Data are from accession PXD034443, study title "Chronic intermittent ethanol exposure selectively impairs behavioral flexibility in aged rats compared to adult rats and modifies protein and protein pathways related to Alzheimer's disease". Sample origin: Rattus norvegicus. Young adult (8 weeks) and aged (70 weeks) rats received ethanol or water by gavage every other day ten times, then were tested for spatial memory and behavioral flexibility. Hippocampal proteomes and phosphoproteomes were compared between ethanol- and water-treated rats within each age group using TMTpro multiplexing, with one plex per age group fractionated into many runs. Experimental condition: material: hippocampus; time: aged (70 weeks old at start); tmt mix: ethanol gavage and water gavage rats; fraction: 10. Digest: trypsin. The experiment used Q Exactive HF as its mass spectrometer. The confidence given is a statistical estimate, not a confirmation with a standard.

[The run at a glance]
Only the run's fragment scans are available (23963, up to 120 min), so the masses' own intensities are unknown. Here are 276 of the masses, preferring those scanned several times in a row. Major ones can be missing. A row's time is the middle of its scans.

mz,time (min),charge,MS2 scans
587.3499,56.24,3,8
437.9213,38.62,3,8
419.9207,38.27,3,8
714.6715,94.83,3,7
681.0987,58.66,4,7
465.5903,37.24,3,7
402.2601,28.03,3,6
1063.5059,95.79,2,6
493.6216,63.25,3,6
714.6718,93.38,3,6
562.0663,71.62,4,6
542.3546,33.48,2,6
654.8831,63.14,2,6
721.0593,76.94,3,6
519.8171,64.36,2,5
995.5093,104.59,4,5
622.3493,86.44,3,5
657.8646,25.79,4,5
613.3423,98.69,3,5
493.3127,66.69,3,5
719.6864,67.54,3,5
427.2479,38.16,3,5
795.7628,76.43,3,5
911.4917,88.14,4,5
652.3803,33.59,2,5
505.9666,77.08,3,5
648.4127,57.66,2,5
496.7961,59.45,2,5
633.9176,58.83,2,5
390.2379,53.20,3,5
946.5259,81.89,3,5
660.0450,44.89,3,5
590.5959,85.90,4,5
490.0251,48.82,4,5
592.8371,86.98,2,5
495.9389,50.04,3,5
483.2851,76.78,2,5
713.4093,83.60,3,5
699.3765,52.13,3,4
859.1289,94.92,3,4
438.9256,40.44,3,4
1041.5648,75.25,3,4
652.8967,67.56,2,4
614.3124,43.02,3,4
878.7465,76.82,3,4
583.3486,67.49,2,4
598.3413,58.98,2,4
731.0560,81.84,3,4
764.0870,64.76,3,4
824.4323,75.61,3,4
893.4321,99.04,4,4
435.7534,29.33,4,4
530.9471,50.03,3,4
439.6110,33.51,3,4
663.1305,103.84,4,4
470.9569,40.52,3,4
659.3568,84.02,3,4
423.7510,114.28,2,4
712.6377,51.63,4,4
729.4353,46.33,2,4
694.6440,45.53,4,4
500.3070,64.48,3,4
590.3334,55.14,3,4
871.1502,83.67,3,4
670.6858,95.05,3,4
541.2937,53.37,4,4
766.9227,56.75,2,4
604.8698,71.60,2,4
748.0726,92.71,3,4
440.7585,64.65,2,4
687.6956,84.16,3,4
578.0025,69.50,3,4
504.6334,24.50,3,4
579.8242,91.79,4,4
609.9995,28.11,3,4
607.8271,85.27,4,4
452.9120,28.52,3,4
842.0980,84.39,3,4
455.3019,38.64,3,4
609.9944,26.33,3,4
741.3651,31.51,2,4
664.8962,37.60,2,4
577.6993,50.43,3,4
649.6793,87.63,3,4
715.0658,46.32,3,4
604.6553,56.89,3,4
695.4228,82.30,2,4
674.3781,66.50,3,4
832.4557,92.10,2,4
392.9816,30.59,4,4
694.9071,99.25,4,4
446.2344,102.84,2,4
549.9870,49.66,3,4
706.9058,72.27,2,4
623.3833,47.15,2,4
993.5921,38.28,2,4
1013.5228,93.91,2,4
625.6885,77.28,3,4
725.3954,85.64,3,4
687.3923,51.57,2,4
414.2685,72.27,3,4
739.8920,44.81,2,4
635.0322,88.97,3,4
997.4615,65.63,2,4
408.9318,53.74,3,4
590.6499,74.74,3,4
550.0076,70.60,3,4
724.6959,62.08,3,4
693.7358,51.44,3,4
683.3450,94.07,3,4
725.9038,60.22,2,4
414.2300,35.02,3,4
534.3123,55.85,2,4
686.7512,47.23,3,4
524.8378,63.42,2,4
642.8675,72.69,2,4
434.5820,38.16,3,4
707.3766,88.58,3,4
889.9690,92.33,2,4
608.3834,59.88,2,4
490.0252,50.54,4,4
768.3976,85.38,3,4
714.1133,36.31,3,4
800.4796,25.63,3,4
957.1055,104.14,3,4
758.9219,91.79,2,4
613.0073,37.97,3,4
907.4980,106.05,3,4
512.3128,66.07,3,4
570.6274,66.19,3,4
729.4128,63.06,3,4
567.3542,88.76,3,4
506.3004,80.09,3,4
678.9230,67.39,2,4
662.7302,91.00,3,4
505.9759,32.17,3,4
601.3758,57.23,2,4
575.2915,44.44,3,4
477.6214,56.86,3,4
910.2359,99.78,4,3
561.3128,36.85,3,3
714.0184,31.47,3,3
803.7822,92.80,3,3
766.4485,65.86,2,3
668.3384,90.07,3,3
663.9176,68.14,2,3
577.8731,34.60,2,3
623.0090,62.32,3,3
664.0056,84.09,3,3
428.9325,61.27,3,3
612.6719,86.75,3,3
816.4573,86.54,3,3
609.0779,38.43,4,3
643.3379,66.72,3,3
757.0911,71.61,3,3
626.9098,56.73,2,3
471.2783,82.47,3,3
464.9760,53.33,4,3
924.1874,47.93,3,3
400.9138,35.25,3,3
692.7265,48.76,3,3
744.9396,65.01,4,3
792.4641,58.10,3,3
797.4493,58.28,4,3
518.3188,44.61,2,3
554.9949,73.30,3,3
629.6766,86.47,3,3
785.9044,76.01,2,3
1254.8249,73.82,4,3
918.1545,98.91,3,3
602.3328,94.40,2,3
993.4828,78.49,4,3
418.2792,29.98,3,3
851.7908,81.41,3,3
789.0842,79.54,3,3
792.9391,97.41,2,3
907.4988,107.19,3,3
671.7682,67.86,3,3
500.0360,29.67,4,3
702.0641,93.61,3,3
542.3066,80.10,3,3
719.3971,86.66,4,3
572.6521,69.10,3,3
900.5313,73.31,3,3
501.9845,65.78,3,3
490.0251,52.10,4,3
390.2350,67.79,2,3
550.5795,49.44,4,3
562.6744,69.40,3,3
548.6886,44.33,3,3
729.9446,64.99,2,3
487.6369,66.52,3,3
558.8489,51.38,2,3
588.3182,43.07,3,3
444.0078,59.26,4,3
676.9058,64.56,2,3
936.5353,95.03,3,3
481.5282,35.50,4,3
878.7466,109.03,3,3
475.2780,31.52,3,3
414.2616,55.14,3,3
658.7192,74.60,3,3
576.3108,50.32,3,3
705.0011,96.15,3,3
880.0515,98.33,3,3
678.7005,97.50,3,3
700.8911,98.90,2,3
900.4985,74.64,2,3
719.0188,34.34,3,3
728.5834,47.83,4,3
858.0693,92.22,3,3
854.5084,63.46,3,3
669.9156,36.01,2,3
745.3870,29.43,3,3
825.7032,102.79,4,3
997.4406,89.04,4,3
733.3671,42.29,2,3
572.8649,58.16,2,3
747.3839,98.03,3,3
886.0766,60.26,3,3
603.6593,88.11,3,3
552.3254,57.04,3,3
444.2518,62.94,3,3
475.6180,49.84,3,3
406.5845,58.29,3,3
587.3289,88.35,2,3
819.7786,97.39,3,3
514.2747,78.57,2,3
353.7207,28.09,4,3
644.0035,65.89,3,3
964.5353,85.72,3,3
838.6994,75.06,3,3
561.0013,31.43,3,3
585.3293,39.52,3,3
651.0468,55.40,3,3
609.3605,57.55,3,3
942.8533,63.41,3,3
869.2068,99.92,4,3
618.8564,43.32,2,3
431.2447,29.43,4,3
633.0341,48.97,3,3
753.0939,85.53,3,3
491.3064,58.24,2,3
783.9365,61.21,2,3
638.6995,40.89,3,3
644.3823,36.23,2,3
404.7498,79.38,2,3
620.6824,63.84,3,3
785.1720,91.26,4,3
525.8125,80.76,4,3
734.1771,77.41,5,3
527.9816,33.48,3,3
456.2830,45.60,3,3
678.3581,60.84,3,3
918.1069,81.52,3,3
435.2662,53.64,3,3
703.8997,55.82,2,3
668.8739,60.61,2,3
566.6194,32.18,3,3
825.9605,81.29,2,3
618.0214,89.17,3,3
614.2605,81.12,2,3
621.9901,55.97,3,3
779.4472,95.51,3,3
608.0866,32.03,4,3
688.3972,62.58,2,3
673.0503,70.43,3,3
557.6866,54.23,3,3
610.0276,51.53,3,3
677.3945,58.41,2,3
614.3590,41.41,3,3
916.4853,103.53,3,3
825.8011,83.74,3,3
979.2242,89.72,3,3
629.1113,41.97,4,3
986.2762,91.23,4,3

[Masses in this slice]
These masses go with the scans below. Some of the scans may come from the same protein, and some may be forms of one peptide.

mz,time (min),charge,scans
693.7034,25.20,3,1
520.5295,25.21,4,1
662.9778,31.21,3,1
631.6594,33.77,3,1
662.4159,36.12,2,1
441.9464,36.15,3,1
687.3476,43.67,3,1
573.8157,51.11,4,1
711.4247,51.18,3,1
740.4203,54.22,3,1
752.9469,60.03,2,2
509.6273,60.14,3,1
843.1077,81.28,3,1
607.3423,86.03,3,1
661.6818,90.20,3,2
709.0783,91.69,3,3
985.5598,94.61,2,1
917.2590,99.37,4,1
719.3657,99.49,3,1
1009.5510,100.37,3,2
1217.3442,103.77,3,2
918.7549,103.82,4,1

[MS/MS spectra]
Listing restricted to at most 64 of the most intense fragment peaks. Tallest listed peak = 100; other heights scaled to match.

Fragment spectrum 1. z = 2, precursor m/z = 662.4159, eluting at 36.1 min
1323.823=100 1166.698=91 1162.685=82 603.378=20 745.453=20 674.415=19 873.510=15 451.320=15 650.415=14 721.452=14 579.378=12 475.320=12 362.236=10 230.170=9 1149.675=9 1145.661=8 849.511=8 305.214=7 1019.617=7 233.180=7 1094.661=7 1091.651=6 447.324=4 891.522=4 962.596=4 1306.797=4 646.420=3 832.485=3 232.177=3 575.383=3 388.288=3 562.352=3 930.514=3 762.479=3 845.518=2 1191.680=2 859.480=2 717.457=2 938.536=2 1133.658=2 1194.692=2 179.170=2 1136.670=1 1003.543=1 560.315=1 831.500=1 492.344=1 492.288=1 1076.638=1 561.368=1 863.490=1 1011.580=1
Ranking:
1. [TMTpro]-GLQAAQK[TMTpro] 99%
From: Kinesin-like protein KIF21A (Kif21a, D3ZCG2)
Matched peaks: 305.214: cleaved tag, 362.236: b1, 447.324: a2, 451.320: y1, 475.320: b2, 561.368: y2-H2O, 562.352: y2-NH3, 575.383: a3, 579.378: y2, 603.378: b3, 646.420: a4, 650.415: y3, 674.415: b4, 717.457: a5, 721.452: y4, 745.453: b5, 832.485: y5-NH3, 845.518: a6, 849.511: y5, 873.510: b6, 962.596: y6, 1323.823: precursor

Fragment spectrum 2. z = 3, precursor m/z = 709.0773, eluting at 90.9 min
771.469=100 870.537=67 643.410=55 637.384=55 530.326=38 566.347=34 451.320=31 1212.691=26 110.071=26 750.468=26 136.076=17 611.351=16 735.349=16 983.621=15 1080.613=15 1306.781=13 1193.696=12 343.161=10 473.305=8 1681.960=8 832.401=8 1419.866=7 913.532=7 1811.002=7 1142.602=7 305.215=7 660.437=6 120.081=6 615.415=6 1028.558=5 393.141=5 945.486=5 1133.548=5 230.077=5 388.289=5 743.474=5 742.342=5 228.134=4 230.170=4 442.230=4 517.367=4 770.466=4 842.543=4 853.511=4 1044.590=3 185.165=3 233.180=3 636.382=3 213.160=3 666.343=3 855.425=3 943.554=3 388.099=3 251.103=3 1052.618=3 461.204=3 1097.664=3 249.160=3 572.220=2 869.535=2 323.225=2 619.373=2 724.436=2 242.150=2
Ranking:
1. [TMTpro]-PAGLQVLNDYLADK[TMTpro] 99%
From: Elongation factor 1-beta (Eef1b2, A6IPG1)
Matched peaks: 136.076: imm(Y), 185.165: int. VL-CO, 213.160: int. VL, 228.134: int. QV, 230.077: int. ND, 242.150: int. LQ, 305.215: cleaved tag, 343.161: int. LND, 393.141: int. NDY, 442.230: int. VLND, 451.320: y1, 473.305: b2, 530.326: b3, 566.347: y2, 615.415: a4, 619.373: y3-H2O, 637.384: y3, 643.410: b4, 743.474: a5, 750.468: y4, 771.469: b5, 842.543: a6, 853.511: b6-NH3, 870.537: b6, 913.532: y5, 983.621: b7, 1028.558: y6, 1097.664: b8, 1142.602: y7, 1212.691: b9

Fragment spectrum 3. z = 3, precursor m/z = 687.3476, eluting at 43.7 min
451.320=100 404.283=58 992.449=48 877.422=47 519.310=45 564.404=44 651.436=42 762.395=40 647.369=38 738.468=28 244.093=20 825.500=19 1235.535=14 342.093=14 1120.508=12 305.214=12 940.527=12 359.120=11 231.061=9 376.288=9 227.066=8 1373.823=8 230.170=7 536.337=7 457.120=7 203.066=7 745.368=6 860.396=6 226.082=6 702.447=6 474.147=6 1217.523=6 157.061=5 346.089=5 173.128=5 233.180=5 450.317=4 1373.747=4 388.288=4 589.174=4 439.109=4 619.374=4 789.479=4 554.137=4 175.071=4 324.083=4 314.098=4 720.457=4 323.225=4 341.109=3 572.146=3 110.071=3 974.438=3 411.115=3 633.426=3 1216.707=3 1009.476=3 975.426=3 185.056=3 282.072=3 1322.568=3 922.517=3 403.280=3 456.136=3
Ranking:
1. [TMTpro]-VDQDDDQDSSSLK[TMTpro] 99%
From: Ring finger protein 214 (Rnf214, D4A3V4)
Matched peaks: 157.061: int. SS-H2O, 175.071: int. SS, 185.056: int. DS-H2O, 203.066: int. DS, 231.061: int. DD, 244.093: int. DQ, 305.214: cleaved tag, 346.089: int. DDD, 359.120: int. DQD, 376.288: a1, 404.283: b1, 451.320: y1, 474.147: int. DQDD, 519.310: b2, 564.404: y2, 619.374: a3, 633.426: y3-H2O, 647.369: b3, 651.436: y3, 720.457: y4-H2O, 738.468: y4, 745.368: b4-NH3, 762.395: b4, 825.500: y5, 860.396: b5-NH3, 877.422: b5, 922.517: y6-H2O, 940.527: y6, 974.438: b6-H2O, 975.426: b6-NH3, 992.449: b6, 1120.508: b7, 1217.523: b8-H2O, 1235.535: b8, 1322.568: b9

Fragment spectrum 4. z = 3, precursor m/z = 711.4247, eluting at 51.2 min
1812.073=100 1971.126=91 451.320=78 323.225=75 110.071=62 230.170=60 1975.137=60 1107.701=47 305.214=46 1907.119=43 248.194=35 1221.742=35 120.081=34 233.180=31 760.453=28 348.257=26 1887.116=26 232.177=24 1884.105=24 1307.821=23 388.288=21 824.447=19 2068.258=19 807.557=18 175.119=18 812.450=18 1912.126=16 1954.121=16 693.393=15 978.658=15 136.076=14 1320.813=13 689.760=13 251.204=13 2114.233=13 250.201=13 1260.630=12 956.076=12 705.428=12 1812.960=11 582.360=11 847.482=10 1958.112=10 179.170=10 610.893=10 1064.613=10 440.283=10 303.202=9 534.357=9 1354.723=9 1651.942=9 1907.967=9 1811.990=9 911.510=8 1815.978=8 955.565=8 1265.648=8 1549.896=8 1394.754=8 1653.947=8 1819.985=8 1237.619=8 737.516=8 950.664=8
Ranking:
1. [TMTpro]-K[TMTpro]LQQDVTEMK[TMTpro] 99%
From: Kinesin-like protein KIF21A (Kif21a, D3ZCG2)
Matched peaks: 305.214: cleaved tag, 451.320: y1, 582.360: y2, 693.393: y3-H2O, 737.516: b1, 812.450: y4, 950.664: a3, 978.658: b3, 1221.742: b5, 1320.813: b6

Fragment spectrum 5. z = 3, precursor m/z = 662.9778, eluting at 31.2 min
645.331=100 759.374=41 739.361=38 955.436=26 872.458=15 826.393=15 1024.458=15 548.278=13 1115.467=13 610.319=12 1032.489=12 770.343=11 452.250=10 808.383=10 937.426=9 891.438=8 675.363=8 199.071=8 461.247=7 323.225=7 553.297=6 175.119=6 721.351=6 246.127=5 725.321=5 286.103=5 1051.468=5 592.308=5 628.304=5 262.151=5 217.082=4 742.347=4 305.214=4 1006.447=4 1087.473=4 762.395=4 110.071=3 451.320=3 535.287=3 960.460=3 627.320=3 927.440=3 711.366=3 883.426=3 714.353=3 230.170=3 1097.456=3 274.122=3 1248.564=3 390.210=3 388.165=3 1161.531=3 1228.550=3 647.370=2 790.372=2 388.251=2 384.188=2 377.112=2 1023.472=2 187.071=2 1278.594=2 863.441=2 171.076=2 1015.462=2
Ranking:
1. [TMTpro]-M[Oxidation]TGESEC[Carbamidomethyl]LNPSAQSR 99%
From: STE20-like serine/threonine-protein kinase (Slk, O08815)
Matched peaks: 175.119: y1, 187.071: int. GE, 199.071: int. ES-H2O, 217.082: int. ES, 246.127: int. C[Carbamidomethyl]L-CO, 262.151: y2, 274.122: int. C[Carbamidomethyl]L, 305.214: cleaved tag, 377.112: int. SEC[Carbamidomethyl], 384.188: int. PSAQ, 388.165: int. C[Carbamidomethyl]LN, 390.210: y3, 452.250: b1, 461.247: y4, 535.287: b2-H2O, 548.278: y5, 553.297: b2, 592.308: b3-H2O, 610.319: b3, 627.320: y6-H2O, 628.304: y6-NH3, 645.331: y6, 675.363: b4-CH4SO, 711.366: a4, 721.351: b4-H2O, 739.361: b4, 742.347: y7-NH3, 759.374: y7, 762.395: b5-CH4SO, 808.383: b5-H2O, 826.393: b5, 872.458: y8, 891.438: b6-CH4SO, 927.440: a6, 937.426: b6-H2O, 955.436: b6, 1015.462: y9-NH3, 1032.489: y9, 1051.468: b7-CH4SO, 1087.473: a7, 1097.456: b7-H2O, 1115.467: b7, 1161.531: y10, 1228.550: b8, 1248.564: y11, 1278.594: b9-CH4SO

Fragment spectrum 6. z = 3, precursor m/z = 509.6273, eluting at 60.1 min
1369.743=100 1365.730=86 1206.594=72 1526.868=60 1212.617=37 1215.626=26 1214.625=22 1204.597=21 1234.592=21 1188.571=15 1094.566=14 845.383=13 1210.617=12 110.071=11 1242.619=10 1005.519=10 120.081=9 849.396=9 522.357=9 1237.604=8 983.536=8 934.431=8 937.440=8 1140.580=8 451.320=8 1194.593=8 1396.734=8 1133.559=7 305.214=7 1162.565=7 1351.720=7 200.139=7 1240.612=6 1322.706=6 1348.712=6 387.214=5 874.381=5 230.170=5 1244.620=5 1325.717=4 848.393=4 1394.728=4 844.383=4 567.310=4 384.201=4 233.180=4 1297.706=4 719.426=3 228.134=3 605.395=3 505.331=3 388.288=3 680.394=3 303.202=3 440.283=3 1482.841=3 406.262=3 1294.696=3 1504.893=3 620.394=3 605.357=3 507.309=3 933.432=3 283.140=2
Ranking:
1. [TMTpro]-TTIFTDAK[TMTpro], carrying a sodium ion in place of a proton (+21.982 Da) at an undetermined site 40%
From: Elongin-B (Elob, P62870), if the peptide is right
Matched peaks: 120.081: imm(F), 305.214: cleaved tag, 406.262: b1, 451.320: y1, 505.331: y2-NH3, 507.309: b2, 522.357: y2, 620.394: b3, 1005.519: b6, 1526.868: precursor

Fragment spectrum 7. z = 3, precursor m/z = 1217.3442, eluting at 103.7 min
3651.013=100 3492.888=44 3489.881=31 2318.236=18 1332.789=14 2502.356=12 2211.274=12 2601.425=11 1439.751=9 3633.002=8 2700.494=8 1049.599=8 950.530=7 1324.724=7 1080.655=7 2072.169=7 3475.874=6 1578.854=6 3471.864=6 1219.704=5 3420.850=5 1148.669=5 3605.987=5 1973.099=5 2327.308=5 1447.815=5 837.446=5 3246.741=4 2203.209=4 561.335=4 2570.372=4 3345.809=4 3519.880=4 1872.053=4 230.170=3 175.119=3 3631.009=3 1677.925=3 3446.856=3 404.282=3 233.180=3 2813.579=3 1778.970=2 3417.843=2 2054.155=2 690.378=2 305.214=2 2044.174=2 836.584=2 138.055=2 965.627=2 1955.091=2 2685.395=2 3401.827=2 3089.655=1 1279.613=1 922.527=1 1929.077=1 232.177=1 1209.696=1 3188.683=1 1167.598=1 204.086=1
Ranking:
1. [TMTpro]-VK[TMTpro]EDEDDK[TMTpro]TVMDLAVVLFETATLR 99%
From: Endoplasmin (Hsp90b1, Q66HD0)
Matched peaks: 175.119: y1, 305.214: cleaved tag, 404.282: b1, 561.335: y5, 690.378: y6, 836.584: b2, 837.446: y7, 950.530: y8, 965.627: b3, 1049.599: y9, 1080.655: b4, 1148.669: y10, 1209.696: b5, 1219.704: y11, 1324.724: b6, 1332.789: y12, 1439.751: b7, 1447.815: y13, 1578.854: y14, 1677.925: y15, 1778.970: y16, 1872.053: b8, 1955.091: b9-H2O, 1973.099: b9, 2044.174: a10, 2054.155: b10-H2O, 2072.169: b10, 2203.209: b11, 2211.274: y17, 2318.236: b12, 2502.356: b14, 2570.372: y20, 2601.425: b15, 2685.395: y21, 2700.494: b16, 2813.579: b17, 3246.741: y23, 3345.809: b22-NH3

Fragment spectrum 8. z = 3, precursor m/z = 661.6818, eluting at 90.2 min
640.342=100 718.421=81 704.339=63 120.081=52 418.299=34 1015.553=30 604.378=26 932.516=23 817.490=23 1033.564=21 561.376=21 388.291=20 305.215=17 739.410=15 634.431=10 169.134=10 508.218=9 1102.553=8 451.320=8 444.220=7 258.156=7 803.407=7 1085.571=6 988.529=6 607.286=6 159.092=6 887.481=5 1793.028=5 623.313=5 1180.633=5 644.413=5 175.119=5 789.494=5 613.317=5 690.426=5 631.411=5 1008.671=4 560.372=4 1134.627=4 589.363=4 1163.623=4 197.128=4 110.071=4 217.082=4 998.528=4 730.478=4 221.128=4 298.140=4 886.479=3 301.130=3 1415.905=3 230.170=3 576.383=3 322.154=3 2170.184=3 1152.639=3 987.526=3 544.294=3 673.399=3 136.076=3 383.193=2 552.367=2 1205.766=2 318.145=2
Ranking:
1. [TMTpro]-LWNVDTFVPVGEM[Oxidation]R 99%
From: Kinesin-like protein KIF21A (Kif21a, D3ZCG2)
Matched peaks: 120.081: imm(F), 159.092: imm(W), 169.134: int. VP-CO, 175.119: y1, 197.128: int. VP, 217.082: int. DT, 258.156: y2-CH4SO, 301.130: int. WN, 305.215: cleaved tag, 322.154: y2, 383.193: int. PVGE, 418.299: b1, 444.220: y4-CH4SO, 508.218: y4, 576.383: a2, 604.378: b2, 607.286: y5, 640.342: y6-CH4SO, 690.426: a3, 704.339: y6, 718.421: b3, 739.410: y7-CH4SO, 789.494: a4, 803.407: y7, 817.490: b4, 886.479: y8-CH4SO, 932.516: b5, 987.526: y9-CH4SO, 1015.553: b6-H2O, 1033.564: b6, 1102.553: y10-CH4SO, 1152.639: a7, 1180.633: b7

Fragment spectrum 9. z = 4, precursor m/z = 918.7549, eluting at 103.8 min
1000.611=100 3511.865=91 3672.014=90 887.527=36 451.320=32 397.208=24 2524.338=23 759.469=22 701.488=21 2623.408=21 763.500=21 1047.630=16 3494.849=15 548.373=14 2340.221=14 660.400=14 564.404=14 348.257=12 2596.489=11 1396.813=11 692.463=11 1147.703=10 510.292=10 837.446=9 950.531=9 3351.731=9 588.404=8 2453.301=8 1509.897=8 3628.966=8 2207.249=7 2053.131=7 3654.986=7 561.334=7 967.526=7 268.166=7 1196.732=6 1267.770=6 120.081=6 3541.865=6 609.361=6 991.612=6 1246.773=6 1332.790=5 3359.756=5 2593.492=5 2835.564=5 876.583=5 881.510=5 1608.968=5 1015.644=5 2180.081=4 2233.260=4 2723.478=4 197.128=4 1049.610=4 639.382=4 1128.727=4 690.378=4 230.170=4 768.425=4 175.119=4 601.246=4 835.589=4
Ranking:
1. [TMTpro]-VK[TMTpro]EDEDDK[TMTpro]TVMDLAVVLFETATLR + a sodium ion in place of a proton (+21.982 Da) (site open) 40%
From: Endoplasmin (Hsp90b1, Q66HD0), if the peptide is right
Matched peaks: 120.081: imm(F), 175.119: y1, 561.334: y5, 690.378: y6, 837.446: y7, 950.531: y8, 1332.790: y12, 2233.260: y17, 2340.221: b12, 2453.301: b13, 2524.338: b14, 2623.408: b15, 2835.564: b17, 3672.014: precursor

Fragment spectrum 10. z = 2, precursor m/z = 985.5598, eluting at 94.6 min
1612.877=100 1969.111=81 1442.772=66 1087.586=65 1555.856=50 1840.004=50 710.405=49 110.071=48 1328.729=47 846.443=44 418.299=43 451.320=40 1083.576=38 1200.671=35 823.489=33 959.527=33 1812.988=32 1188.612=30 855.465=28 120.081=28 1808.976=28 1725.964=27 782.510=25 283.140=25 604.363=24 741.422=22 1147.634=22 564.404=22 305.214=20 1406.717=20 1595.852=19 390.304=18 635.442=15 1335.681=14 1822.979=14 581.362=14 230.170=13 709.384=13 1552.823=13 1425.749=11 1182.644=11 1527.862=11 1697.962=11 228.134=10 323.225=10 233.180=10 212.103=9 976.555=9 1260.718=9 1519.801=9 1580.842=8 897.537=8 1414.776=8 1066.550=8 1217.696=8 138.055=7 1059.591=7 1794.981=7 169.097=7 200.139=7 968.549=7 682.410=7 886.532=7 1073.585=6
Ranking:
1. [TMTpro]-IYEIYSDFALK[TMTpro] 99%
From: Trafficking protein particle complex subunit 4 (Trappc4, Q69BT7)
Matched peaks: 120.081: imm(F), 305.214: cleaved tag, 390.304: a1, 418.299: b1, 451.320: y1, 564.404: y2, 581.362: b2, 635.442: y3, 682.410: a3, 710.405: b3, 782.510: y4, 823.489: b4, 897.537: y5, 968.549: b5-H2O, 976.555: precursor-H2O²⁺, 1073.585: b6, 1147.634: y7, 1188.612: b7, 1260.718: y8, 1335.681: b8, 1406.717: b9, 1519.801: b10, 1552.823: y10

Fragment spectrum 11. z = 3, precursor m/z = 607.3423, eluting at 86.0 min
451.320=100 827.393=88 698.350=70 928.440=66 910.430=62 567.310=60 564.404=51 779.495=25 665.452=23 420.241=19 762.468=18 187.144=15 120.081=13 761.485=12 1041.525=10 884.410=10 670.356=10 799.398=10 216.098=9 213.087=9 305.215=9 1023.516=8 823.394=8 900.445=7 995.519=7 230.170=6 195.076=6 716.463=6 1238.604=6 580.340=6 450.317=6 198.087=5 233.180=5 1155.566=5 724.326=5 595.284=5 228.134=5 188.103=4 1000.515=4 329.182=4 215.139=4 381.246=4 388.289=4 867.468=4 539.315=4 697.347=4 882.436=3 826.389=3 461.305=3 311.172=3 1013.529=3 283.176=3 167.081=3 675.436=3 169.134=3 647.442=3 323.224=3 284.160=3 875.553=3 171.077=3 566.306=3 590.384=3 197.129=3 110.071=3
Ranking:
1. [TMTpro]-DFMETLNTLK[TMTpro] 99%
From: Kinesin-like protein KIF21A (Kif21a, D3ZCG2)
Matched peaks: 120.081: imm(F), 187.144: int. TL-CO, 188.103: int. NT-CO, 197.129: int. TL-H2O, 198.087: int. NT-H2O, 215.139: int. TL, 216.098: int. NT, 228.134: int. LN, 305.215: cleaved tag, 311.172: int. TLN-H2O, 329.182: int. TLN, 381.246: y4-H2O²⁺, 420.241: b1, 451.320: y1, 539.315: a2, 564.404: y2, 567.310: b2, 647.442: y3-H2O, 665.452: y3, 670.356: a3, 698.350: b3, 761.485: y4-H2O, 762.468: y4-NH3, 779.495: y4, 799.398: a4, 827.393: b4, 875.553: y5-NH3, 900.445: a5, 910.430: b5-H2O, 928.440: b5, 1013.529: a6, 1023.516: b6-H2O, 1041.525: b6, 1155.566: b7, 1238.604: b8-H2O

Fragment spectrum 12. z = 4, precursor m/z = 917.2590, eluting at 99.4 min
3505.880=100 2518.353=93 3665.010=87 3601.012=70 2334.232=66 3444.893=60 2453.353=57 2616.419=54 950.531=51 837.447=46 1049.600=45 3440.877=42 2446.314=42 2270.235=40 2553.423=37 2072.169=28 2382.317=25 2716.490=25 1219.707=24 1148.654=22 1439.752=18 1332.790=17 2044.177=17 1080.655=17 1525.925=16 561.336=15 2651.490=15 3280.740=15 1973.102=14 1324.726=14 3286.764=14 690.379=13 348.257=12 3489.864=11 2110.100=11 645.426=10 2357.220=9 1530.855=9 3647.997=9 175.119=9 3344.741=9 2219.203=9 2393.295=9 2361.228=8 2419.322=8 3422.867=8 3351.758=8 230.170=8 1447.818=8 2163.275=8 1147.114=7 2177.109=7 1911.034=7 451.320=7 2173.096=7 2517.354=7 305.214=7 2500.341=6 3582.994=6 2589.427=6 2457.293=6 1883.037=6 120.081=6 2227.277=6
Compared with scan 7, the neutral mass is about 16.00 Da heavier. The peaks in common include scan 7's y5, y6, y7, y8, y9, y11, y12 and y13. Moved by the same mass: that scan's b11 to 2219.203, b12 to 2334.232, b14 to 2518.353, b16 to 2716.490, y17 to 2227.277.
Ranking:
1. [TMTpro]-VK[TMTpro]EDEDDK[TMTpro]TVM[Oxidation]DLAVVLFETATLR 99%
From: Endoplasmin (Hsp90b1, Q66HD0)
Matched peaks: 120.081: imm(F), 175.119: y1, 305.214: cleaved tag, 561.336: y5, 690.379: y6, 837.447: y7, 950.531: y8, 1049.600: y9, 1080.655: b4, 1219.707: y11, 1324.726: b6, 1332.790: y12, 1439.752: b7, 1447.818: y13, 1530.855: y14-CH4SO, 1973.102: b9, 2044.177: a10, 2072.169: b10, 2163.275: y17-CH4SO, 2219.203: b11, 2227.277: y17, 2270.235: b12-CH4SO, 2334.232: b12, 2500.341: b14-H2O, 2518.353: b14, 2553.423: b15-CH4SO, 2716.490: b16

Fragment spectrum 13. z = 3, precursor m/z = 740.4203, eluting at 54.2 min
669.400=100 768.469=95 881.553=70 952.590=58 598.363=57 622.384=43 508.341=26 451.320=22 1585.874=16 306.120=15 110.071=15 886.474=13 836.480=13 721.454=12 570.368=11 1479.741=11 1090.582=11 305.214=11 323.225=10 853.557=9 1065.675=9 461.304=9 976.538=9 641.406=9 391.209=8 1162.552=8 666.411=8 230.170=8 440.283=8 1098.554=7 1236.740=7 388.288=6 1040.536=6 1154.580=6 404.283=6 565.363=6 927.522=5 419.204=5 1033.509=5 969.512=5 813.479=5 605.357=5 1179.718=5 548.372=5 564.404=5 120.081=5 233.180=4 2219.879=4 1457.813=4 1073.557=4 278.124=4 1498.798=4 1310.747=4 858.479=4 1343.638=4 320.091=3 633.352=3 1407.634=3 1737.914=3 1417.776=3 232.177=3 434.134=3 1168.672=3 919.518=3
Ranking:
1. [TMTpro]-VGHAVLAINGM[Oxidation]DVNGK[TMTpro] 99%
From: Trafficking protein particle complex subunit 4 (Trappc4, Q69BT7)
Matched peaks: 110.071: imm(H), 305.214: cleaved tag, 320.091: int. GM[Oxidation]D, 404.283: b1, 434.134: int. NGM[Oxidation]D, 451.320: y1, 461.304: b2, 508.341: y2, 570.368: a3, 598.363: b3, 605.357: y3-NH3, 622.384: y3, 641.406: a4, 669.400: b4, 721.454: y4, 768.469: b5, 836.480: y5, 853.557: a6, 881.553: b6, 919.518: y6-CH4SO, 952.590: b7, 976.538: y7-CH4SO, 1040.536: y7, 1065.675: b8, 1090.582: y8-CH4SO, 1154.580: y8, 1179.718: b9, 1236.740: b10, 1498.798: b12

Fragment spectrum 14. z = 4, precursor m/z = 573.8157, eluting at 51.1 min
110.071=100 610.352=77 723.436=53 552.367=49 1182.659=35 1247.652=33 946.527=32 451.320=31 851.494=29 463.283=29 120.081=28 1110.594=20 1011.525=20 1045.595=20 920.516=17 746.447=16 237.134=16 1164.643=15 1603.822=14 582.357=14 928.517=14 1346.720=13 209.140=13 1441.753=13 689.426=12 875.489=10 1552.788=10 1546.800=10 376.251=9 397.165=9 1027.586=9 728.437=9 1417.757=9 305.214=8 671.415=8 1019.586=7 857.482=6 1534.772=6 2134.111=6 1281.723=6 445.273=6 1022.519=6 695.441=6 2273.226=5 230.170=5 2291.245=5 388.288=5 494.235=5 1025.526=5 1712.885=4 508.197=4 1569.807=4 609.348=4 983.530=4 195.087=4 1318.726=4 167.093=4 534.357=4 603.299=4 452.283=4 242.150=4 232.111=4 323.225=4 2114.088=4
Ranking:
1. [TMTpro]-ASFLQC[Carbamidomethyl]VHVAEGHTK[TMTpro] 99%
From: Kinesin-like protein KIF21A (Kif21a, D3ZCG2)
Matched peaks: 110.071: imm(H), 120.081: imm(F), 167.093: int. GH-CO, 195.087: int. GH, 209.140: int. VH-CO, 237.134: int. VH, 242.150: int. LQ, 305.214: cleaved tag, 376.251: b1, 397.165: int. C[Carbamidomethyl]VH, 445.273: b2-H2O, 451.320: y1, 463.283: b2, 534.357: y2-H2O, 552.367: y2, 582.357: a3, 610.352: b3, 671.415: y3-H2O, 689.426: y3, 695.441: a4, 723.436: b4, 728.437: y4-H2O, 746.447: y4, 851.494: b5, 857.482: y5-H2O, 875.489: y5, 928.517: y6-H2O, 946.527: y6, 983.530: a6, 1011.525: b6, 1027.586: y7-H2O, 1045.595: y7, 1110.594: b7, 1164.643: y8-H2O, 1182.659: y8, 1247.652: b8, 1281.723: y9, 1318.726: a9, 1346.720: b9, 1417.757: b10, 1441.753: y10, 1546.800: b11, 1552.788: y11-NH3, 1569.807: y11, 1603.822: b12

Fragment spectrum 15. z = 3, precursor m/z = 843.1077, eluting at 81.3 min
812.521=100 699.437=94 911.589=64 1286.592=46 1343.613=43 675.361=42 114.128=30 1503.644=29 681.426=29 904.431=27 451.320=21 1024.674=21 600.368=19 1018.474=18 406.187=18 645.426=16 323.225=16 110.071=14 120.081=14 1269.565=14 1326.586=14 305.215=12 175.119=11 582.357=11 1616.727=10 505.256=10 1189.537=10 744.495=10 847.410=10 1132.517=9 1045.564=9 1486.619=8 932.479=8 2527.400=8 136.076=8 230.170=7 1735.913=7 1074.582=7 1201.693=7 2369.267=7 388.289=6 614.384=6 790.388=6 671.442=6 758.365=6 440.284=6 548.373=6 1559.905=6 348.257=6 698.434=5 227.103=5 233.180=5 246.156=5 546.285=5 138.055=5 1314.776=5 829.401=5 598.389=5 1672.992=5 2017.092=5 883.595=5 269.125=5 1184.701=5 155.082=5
Ranking:
1. [TMTpro]-PPTVLVIC[Carbamidomethyl]GPGNNGGDGLVC[Carbamidomethyl]AR 99%
From: NAD(P)H-hydrate epimerase (Naxe, B0BNM1)
Matched peaks: 155.082: int. GP, 175.119: y1, 246.156: y2, 269.125: int. PGN, 305.215: cleaved tag, 406.187: y3, 505.256: y4, 582.357: b3-H2O, 600.368: b3, 671.442: a4, 675.361: y6, 681.426: b4-H2O, 699.437: b4, 790.388: y7, 812.521: b5, 829.401: y8-H2O, 847.410: y8, 883.595: a6, 904.431: y9, 911.589: b6, 1018.474: y10, 1024.674: b7, 1132.517: y11, 1184.701: b8, 1189.537: y12, 1269.565: y13-NH3, 1286.592: y13, 1326.586: y14-NH3, 1343.613: y14, 1486.619: y15-NH3, 1503.644: y15, 1616.727: y16

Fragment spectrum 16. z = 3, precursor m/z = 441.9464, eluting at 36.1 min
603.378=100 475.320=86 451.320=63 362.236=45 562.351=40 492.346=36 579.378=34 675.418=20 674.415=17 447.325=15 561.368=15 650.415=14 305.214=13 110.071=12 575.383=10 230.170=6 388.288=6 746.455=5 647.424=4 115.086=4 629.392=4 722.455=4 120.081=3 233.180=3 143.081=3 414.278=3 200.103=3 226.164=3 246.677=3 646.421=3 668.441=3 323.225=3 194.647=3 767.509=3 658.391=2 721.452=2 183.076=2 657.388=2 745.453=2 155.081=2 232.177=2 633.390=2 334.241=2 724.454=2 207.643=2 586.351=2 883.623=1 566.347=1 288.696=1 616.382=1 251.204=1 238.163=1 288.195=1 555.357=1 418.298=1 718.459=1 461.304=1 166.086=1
The same neutral mass as scan 1, in a different charge state and at about the same time. The peaks in common include scan 1's b2, b3, b4, b5, y1, y2, y3 and y4.
Ranking:
1. [TMTpro]-GLQAAQK[TMTpro] 99%
From: Kinesin-like protein KIF21A (Kif21a, D3ZCG2)
Matched peaks: 115.086: int. AA-CO, 143.081: int. AA, 200.103: int. QA, 226.164: y1²⁺, 305.214: cleaved tag, 334.241: a1, 362.236: b1, 447.325: a2, 451.320: y1, 475.320: b2, 561.368: y2-H2O, 562.351: y2-NH3, 575.383: a3, 579.378: y2, 586.351: b3-NH3, 603.378: b3, 633.390: y3-NH3, 646.421: a4, 650.415: y3, 657.388: b4-NH3, 674.415: b4, 721.452: y4, 745.453: b5

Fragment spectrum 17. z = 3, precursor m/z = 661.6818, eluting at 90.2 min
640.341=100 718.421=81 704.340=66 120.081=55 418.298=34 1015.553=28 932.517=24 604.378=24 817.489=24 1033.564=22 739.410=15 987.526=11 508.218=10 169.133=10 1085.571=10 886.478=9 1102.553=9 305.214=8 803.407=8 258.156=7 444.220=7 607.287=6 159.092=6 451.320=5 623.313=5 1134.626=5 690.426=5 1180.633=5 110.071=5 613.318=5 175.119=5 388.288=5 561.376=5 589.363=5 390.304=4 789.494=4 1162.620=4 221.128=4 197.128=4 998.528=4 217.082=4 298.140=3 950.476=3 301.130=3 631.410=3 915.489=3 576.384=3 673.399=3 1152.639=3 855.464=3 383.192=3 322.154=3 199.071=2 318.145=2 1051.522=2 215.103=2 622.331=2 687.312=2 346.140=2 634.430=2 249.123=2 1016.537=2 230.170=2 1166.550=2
Same precursor as scan 8 and at about the same time. Shared peaks include scan 8's b6, b7, y1, y2, y4, y5, y6 and y7.
Ranking:
1. [TMTpro]-LWNVDTFVPVGEM[Oxidation]R 99%
From: Kinesin-like protein KIF21A (Kif21a, D3ZCG2)
Matched peaks: 120.081: imm(F), 159.092: imm(W), 169.133: int. VP-CO, 175.119: y1, 197.128: int. VP, 199.071: int. DT-H2O, 215.103: int. VD, 217.082: int. DT, 221.128: int. TF-CO, 249.123: int. TF, 258.156: y2-CH4SO, 301.130: int. WN, 305.214: cleaved tag, 322.154: y2, 383.192: int. PVGE, 390.304: a1, 418.298: b1, 444.220: y4-CH4SO, 508.218: y4, 576.384: a2, 604.378: b2, 607.287: y5, 640.341: y6-CH4SO, 687.312: y6-NH3, 690.426: a3, 704.340: y6, 718.421: b3, 739.410: y7-CH4SO, 789.494: a4, 803.407: y7, 817.489: b4, 886.478: y8-CH4SO, 915.489: b5-NH3, 932.517: b5, 950.476: y8, 987.526: y9-CH4SO, 1015.553: b6-H2O, 1016.537: b6-NH3, 1033.564: b6, 1051.522: y9, 1102.553: y10-CH4SO, 1152.639: a7, 1162.620: b7-H2O, 1166.550: y10, 1180.633: b7

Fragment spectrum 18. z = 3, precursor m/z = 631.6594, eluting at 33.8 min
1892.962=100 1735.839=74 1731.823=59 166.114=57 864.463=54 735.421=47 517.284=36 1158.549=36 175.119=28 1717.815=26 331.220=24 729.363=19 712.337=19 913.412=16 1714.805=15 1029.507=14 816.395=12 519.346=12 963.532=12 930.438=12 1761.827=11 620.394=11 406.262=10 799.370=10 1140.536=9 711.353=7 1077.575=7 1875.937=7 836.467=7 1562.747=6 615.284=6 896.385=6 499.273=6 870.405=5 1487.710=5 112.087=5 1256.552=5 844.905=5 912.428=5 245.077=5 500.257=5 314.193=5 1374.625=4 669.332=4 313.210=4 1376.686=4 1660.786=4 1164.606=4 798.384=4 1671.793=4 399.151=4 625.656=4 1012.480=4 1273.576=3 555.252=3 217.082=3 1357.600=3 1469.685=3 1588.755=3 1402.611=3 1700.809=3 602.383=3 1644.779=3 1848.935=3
Ranking:
1. [TMTpro]-TLTDEVNSPDADRR 99%
From: SWI/SNF related, matrix associated, actin dependent regulator of chromatin, subfamily c, member 2 (Smarcc2, D4A510)
Matched peaks: 112.087: imm(R-NH3), 166.114: y2²⁺, 175.119: y1, 217.082: int. TD, 245.077: int. DE, 313.210: y2-H2O, 314.193: y2-NH3, 331.220: y2, 399.151: int. PDAD, 406.262: b1, 499.273: y4-H2O, 500.257: y4-NH3, 517.284: y4, 519.346: b2, 555.252: int. PDADR, 602.383: b3-H2O, 615.284: y5-NH3, 620.394: b3, 625.656: precursor-H2O³⁺, 711.353: y6-H2O, 712.337: y6-NH3, 729.363: y6, 735.421: b4, 798.384: y7-H2O, 799.370: y7-NH3, 816.395: y7, 836.467: a5, 864.463: b5, 912.428: y8-H2O, 913.412: y8-NH3, 930.438: y8, 963.532: b6, 1012.480: y9-NH3, 1029.507: y9, 1077.575: b7, 1140.536: y10-H2O, 1158.549: y10, 1164.606: b8, 1256.552: y11-NH3, 1273.576: y11, 1357.600: y12-NH3, 1374.625: y12, 1376.686: b10, 1469.685: y13-H2O, 1487.710: y13, 1562.747: b12, 1892.962: precursor

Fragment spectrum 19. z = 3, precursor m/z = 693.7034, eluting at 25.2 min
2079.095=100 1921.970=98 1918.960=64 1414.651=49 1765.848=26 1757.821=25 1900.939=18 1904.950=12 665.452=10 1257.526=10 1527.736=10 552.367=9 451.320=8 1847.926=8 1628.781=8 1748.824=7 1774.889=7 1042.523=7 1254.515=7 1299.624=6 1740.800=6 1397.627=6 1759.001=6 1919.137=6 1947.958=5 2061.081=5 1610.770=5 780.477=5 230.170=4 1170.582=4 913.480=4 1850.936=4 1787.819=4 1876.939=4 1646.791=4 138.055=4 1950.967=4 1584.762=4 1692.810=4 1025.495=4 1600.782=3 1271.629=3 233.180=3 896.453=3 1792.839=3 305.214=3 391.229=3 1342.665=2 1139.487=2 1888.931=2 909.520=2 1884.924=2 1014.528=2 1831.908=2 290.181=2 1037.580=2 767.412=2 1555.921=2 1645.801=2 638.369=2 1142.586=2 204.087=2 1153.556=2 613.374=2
Ranking:
1. [TMTpro]-GHREEEQEDLTK[TMTpro] 99%
From: SWI/SNF related, matrix associated, actin dependent regulator of chromatin, subfamily c, member 2 (Smarcc2, D4A510)
Matched peaks: 305.214: cleaved tag, 451.320: y1, 552.367: y2, 638.369: b3-NH3, 665.452: y3, 767.412: b4-NH3, 780.477: y4, 896.453: b5-NH3, 909.520: y5, 913.480: b5, 1014.528: a6, 1025.495: b6-NH3, 1037.580: y6, 1042.523: b6, 1142.586: a7, 1153.556: b7-NH3, 1170.582: b7, 1271.629: a8, 1299.624: b8, 1397.627: b9-NH3, 1414.651: b9, 1527.736: b10, 1600.782: a11, 1610.770: b11-H2O, 1628.781: b11, 2079.095: precursor

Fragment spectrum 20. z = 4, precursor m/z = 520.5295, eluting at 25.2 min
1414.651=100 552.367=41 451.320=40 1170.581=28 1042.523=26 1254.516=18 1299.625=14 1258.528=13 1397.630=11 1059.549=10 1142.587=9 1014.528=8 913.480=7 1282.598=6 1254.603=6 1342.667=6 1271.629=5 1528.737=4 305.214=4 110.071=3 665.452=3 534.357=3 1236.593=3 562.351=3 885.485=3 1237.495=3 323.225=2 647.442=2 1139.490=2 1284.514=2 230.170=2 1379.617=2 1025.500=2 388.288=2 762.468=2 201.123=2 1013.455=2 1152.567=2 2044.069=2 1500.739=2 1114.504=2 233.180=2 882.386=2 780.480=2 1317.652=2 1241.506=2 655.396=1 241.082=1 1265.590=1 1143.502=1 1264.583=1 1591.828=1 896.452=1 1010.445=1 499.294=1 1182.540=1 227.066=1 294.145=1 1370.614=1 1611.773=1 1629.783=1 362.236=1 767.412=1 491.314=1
Same neutral mass as scan 19, in a different charge state and at about the same time. Recurring here: that scan's b6, b7, b8, b9, y1, y2, y3 and y4.
Ranking:
1. [TMTpro]-GHREEEQEDLTK[TMTpro] 99%
From: SWI/SNF related, matrix associated, actin dependent regulator of chromatin, subfamily c, member 2 (Smarcc2, D4A510)
Matched peaks: 110.071: imm(H), 305.214: cleaved tag, 362.236: b1, 451.320: y1, 499.294: b2, 534.357: y2-H2O, 552.367: y2, 647.442: y3-H2O, 655.396: b3, 665.452: y3, 762.468: y4-H2O, 767.412: b4-NH3, 780.480: y4, 885.485: a5, 896.452: b5-NH3, 913.480: b5, 1014.528: a6, 1025.500: b6-NH3, 1042.523: b6, 1142.587: a7, 1152.567: b7-H2O, 1170.581: b7, 1271.629: a8, 1282.598: b8-NH3, 1299.625: b8, 1397.630: b9-NH3, 1414.651: b9

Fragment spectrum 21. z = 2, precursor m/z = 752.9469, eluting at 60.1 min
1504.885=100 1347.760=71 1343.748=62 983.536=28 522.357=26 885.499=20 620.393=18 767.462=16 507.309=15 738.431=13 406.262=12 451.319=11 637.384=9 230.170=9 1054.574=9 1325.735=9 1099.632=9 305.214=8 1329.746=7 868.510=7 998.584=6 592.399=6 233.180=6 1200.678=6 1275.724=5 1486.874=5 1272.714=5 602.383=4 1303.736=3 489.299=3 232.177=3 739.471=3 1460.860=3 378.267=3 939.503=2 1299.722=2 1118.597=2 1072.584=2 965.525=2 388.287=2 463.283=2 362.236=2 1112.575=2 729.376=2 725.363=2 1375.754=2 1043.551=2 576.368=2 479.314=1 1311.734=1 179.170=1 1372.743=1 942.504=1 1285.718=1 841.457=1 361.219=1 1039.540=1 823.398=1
Ranking:
1. [TMTpro]-TTIFTDAK[TMTpro] 99%
From: Elongin-B (Elob, P62870)
Matched peaks: 305.214: cleaved tag, 378.267: a1, 406.262: b1, 451.319: y1, 479.314: a2, 489.299: b2-H2O, 507.309: b2, 522.357: y2, 592.399: a3, 602.383: b3-H2O, 620.393: b3, 637.384: y3, 738.431: y4, 739.471: a4, 767.462: b4, 868.510: b5, 885.499: y5, 965.525: b6-H2O, 983.536: b6, 998.584: y6, 1054.574: b7, 1099.632: y7, 1504.885: precursor

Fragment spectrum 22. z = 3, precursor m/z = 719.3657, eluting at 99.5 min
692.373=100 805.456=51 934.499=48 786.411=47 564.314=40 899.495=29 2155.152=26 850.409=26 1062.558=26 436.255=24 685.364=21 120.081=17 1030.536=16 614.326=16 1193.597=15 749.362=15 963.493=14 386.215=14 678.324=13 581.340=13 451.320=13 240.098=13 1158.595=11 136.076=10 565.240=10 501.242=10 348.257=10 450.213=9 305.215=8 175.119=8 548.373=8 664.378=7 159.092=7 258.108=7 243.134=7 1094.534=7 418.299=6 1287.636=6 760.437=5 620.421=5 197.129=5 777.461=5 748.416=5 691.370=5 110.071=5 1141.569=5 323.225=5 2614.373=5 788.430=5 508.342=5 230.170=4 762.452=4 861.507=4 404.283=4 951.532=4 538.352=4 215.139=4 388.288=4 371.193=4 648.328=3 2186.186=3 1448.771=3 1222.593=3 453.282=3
Ranking:
1. [TMTpro]-MQQLEQMLTALDQM[Oxidation]R 99%
From: Signal transducer and activator of transcription 3 (Stat3, P52631)
Matched peaks: 175.119: y1, 197.129: int. LT-H2O, 215.139: int. LT, 240.098: int. EQ-H2O, 243.134: int. LE, 258.108: int. EQ, 305.215: cleaved tag, 371.193: int. QLE, 386.215: y3-CH4SO, 436.255: b1, 450.213: y3, 501.242: y4-CH4SO, 564.314: b2, 565.240: y4, 614.326: y5-CH4SO, 664.378: a3, 678.324: y5, 685.364: y6-CH4SO, 692.373: b3, 749.362: y6, 777.461: a4, 786.411: y7-CH4SO, 788.430: b4-NH3, 805.456: b4, 850.409: y7, 899.495: y8-CH4SO, 934.499: b5, 963.493: y8, 1030.536: y9-CH4SO, 1062.558: b6, 1094.534: y9, 1158.595: y10-CH4SO, 1193.597: b7, 1222.593: y10, 1287.636: y11-CH4SO

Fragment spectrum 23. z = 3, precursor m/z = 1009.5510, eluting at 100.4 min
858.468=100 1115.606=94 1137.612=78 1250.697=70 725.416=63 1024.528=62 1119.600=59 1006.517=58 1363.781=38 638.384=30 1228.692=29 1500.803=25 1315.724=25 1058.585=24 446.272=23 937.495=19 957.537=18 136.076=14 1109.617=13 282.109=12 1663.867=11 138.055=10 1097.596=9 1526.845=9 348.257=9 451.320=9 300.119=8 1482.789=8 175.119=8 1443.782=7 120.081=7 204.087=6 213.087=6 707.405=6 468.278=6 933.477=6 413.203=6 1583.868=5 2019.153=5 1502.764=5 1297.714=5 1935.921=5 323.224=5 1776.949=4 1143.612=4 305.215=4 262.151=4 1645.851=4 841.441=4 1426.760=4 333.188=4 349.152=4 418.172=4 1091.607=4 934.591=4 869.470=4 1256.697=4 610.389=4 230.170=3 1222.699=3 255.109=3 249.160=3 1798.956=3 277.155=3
Ranking:
1. [TMTpro]-YGISPDSIILYGQSIGTVPTVDLASR 99%
From: Alpha/beta hydrolase domain-containing protein 17A (Abhd17a, Q5XIJ5)
Matched peaks: 136.076: imm(Y), 175.119: y1, 213.087: int. PD, 249.160: int. LY-CO, 262.151: y2, 277.155: int. LY, 282.109: int. SPD-H2O, 300.119: int. SPD, 305.215: cleaved tag, 333.188: y3, 349.152: int. YGQ, 413.203: int. ISPD, 446.272: y4, 468.278: b1, 610.389: a3, 638.384: b3, 707.405: b4-H2O, 725.416: b4, 841.441: y8-NH3, 858.468: y8, 937.495: b6, 957.537: y9, 1006.517: b7-H2O, 1024.528: b7, 1058.585: y10, 1097.596: y11-H2O, 1109.617: a8, 1115.606: y11, 1119.600: b8-H2O, 1137.612: b8, 1222.699: a9, 1228.692: y12, 1250.697: b9, 1297.714: y13-H2O, 1315.724: y13, 1363.781: b10, 1426.760: y14-NH3, 1443.782: y14, 1482.789: y15-H2O, 1500.803: y15, 1526.845: b11, 1583.868: b12, 1645.851: y16-H2O, 1663.867: y16, 1776.949: y17, 1798.956: b14

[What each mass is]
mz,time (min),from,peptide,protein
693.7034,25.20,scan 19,[TMTpro]-GHREEEQEDLTK[TMTpro],Smarcc2
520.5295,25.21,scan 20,[TMTpro]-GHREEEQEDLTK[TMTpro],Smarcc2
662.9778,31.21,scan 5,[TMTpro]-M[Oxidation]TGESEC[Carbamidomethyl]LNPSAQSR,Slk
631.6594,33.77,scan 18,[TMTpro]-TLTDEVNSPDADRR,Smarcc2
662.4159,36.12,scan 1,[TMTpro]-GLQAAQK[TMTpro],Kif21a
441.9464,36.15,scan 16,[TMTpro]-GLQAAQK[TMTpro],Kif21a
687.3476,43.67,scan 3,[TMTpro]-VDQDDDQDSSSLK[TMTpro],Rnf214
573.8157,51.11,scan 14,[TMTpro]-ASFLQC[Carbamidomethyl]VHVAEGHTK[TMTpro],Kif21a
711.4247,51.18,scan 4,[TMTpro]-K[TMTpro]LQQDVTEMK[TMTpro],Kif21a
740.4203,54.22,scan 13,[TMTpro]-VGHAVLAINGM[Oxidation]DVNGK[TMTpro],Trappc4
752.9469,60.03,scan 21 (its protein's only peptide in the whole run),[TMTpro]-TTIFTDAK[TMTpro],Elob (rests on one peptide)
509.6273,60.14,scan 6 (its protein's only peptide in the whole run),[TMTpro]-TTIFTDAK[TMTpro] + a sodium ion in place of a proton (+21.982 Da) (site open) (only a guess),"Elob, if the peptide is right (rests on one peptide)"
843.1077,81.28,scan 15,[TMTpro]-PPTVLVIC[Carbamidomethyl]GPGNNGGDGLVC[Carbamidomethyl]AR,Naxe
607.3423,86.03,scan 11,[TMTpro]-DFMETLNTLK[TMTpro],Kif21a
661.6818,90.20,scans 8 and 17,[TMTpro]-LWNVDTFVPVGEM[Oxidation]R,Kif21a
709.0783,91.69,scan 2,[TMTpro]-PAGLQVLNDYLADK[TMTpro],Eef1b2
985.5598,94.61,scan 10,[TMTpro]-IYEIYSDFALK[TMTpro],Trappc4
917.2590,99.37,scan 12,[TMTpro]-VK[TMTpro]EDEDDK[TMTpro]TVM[Oxidation]DLAVVLFETATLR,Hsp90b1
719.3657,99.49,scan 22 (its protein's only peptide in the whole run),[TMTpro]-MQQLEQMLTALDQM[Oxidation]R,Stat3 (rests on one peptide)
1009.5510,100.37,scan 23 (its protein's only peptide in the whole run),[TMTpro]-YGISPDSIILYGQSIGTVPTVDLASR,Abhd17a (rests on one peptide)
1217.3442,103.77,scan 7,[TMTpro]-VK[TMTpro]EDEDDK[TMTpro]TVMDLAVVLFETATLR,Hsp90b1
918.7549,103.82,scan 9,[TMTpro]-VK[TMTpro]EDEDDK[TMTpro]TVMDLAVVLFETATLR + a sodium ion in place of a proton (+21.982 Da) (site open) (only a guess),"Hsp90b1, if the peptide is right"

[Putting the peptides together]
- Scans 1, 4, 8, 11, 14, 16 and 17: 5 peptides of Kinesin-like protein KIF21A (Kif21a, D3ZCG2). These scans cover residues 354-363, 760-769, 1054-1060, 1332-1346 and 1608-1621 of its 1672 residues.
- Scans 10 and 13: 2 peptides of Trafficking protein particle complex subunit 4 (Trappc4, Q69BT7). These scans cover residues 59-74 and 173-183 of its 219 residues.
- Scans 18, 19 and 20: 2 peptides of SWI/SNF related, matrix associated, actin dependent regulator of chromatin, subfamily c, member 2 (Smarcc2, D4A510). These scans cover residues 276-289 and 330-341 of its 1247 residues.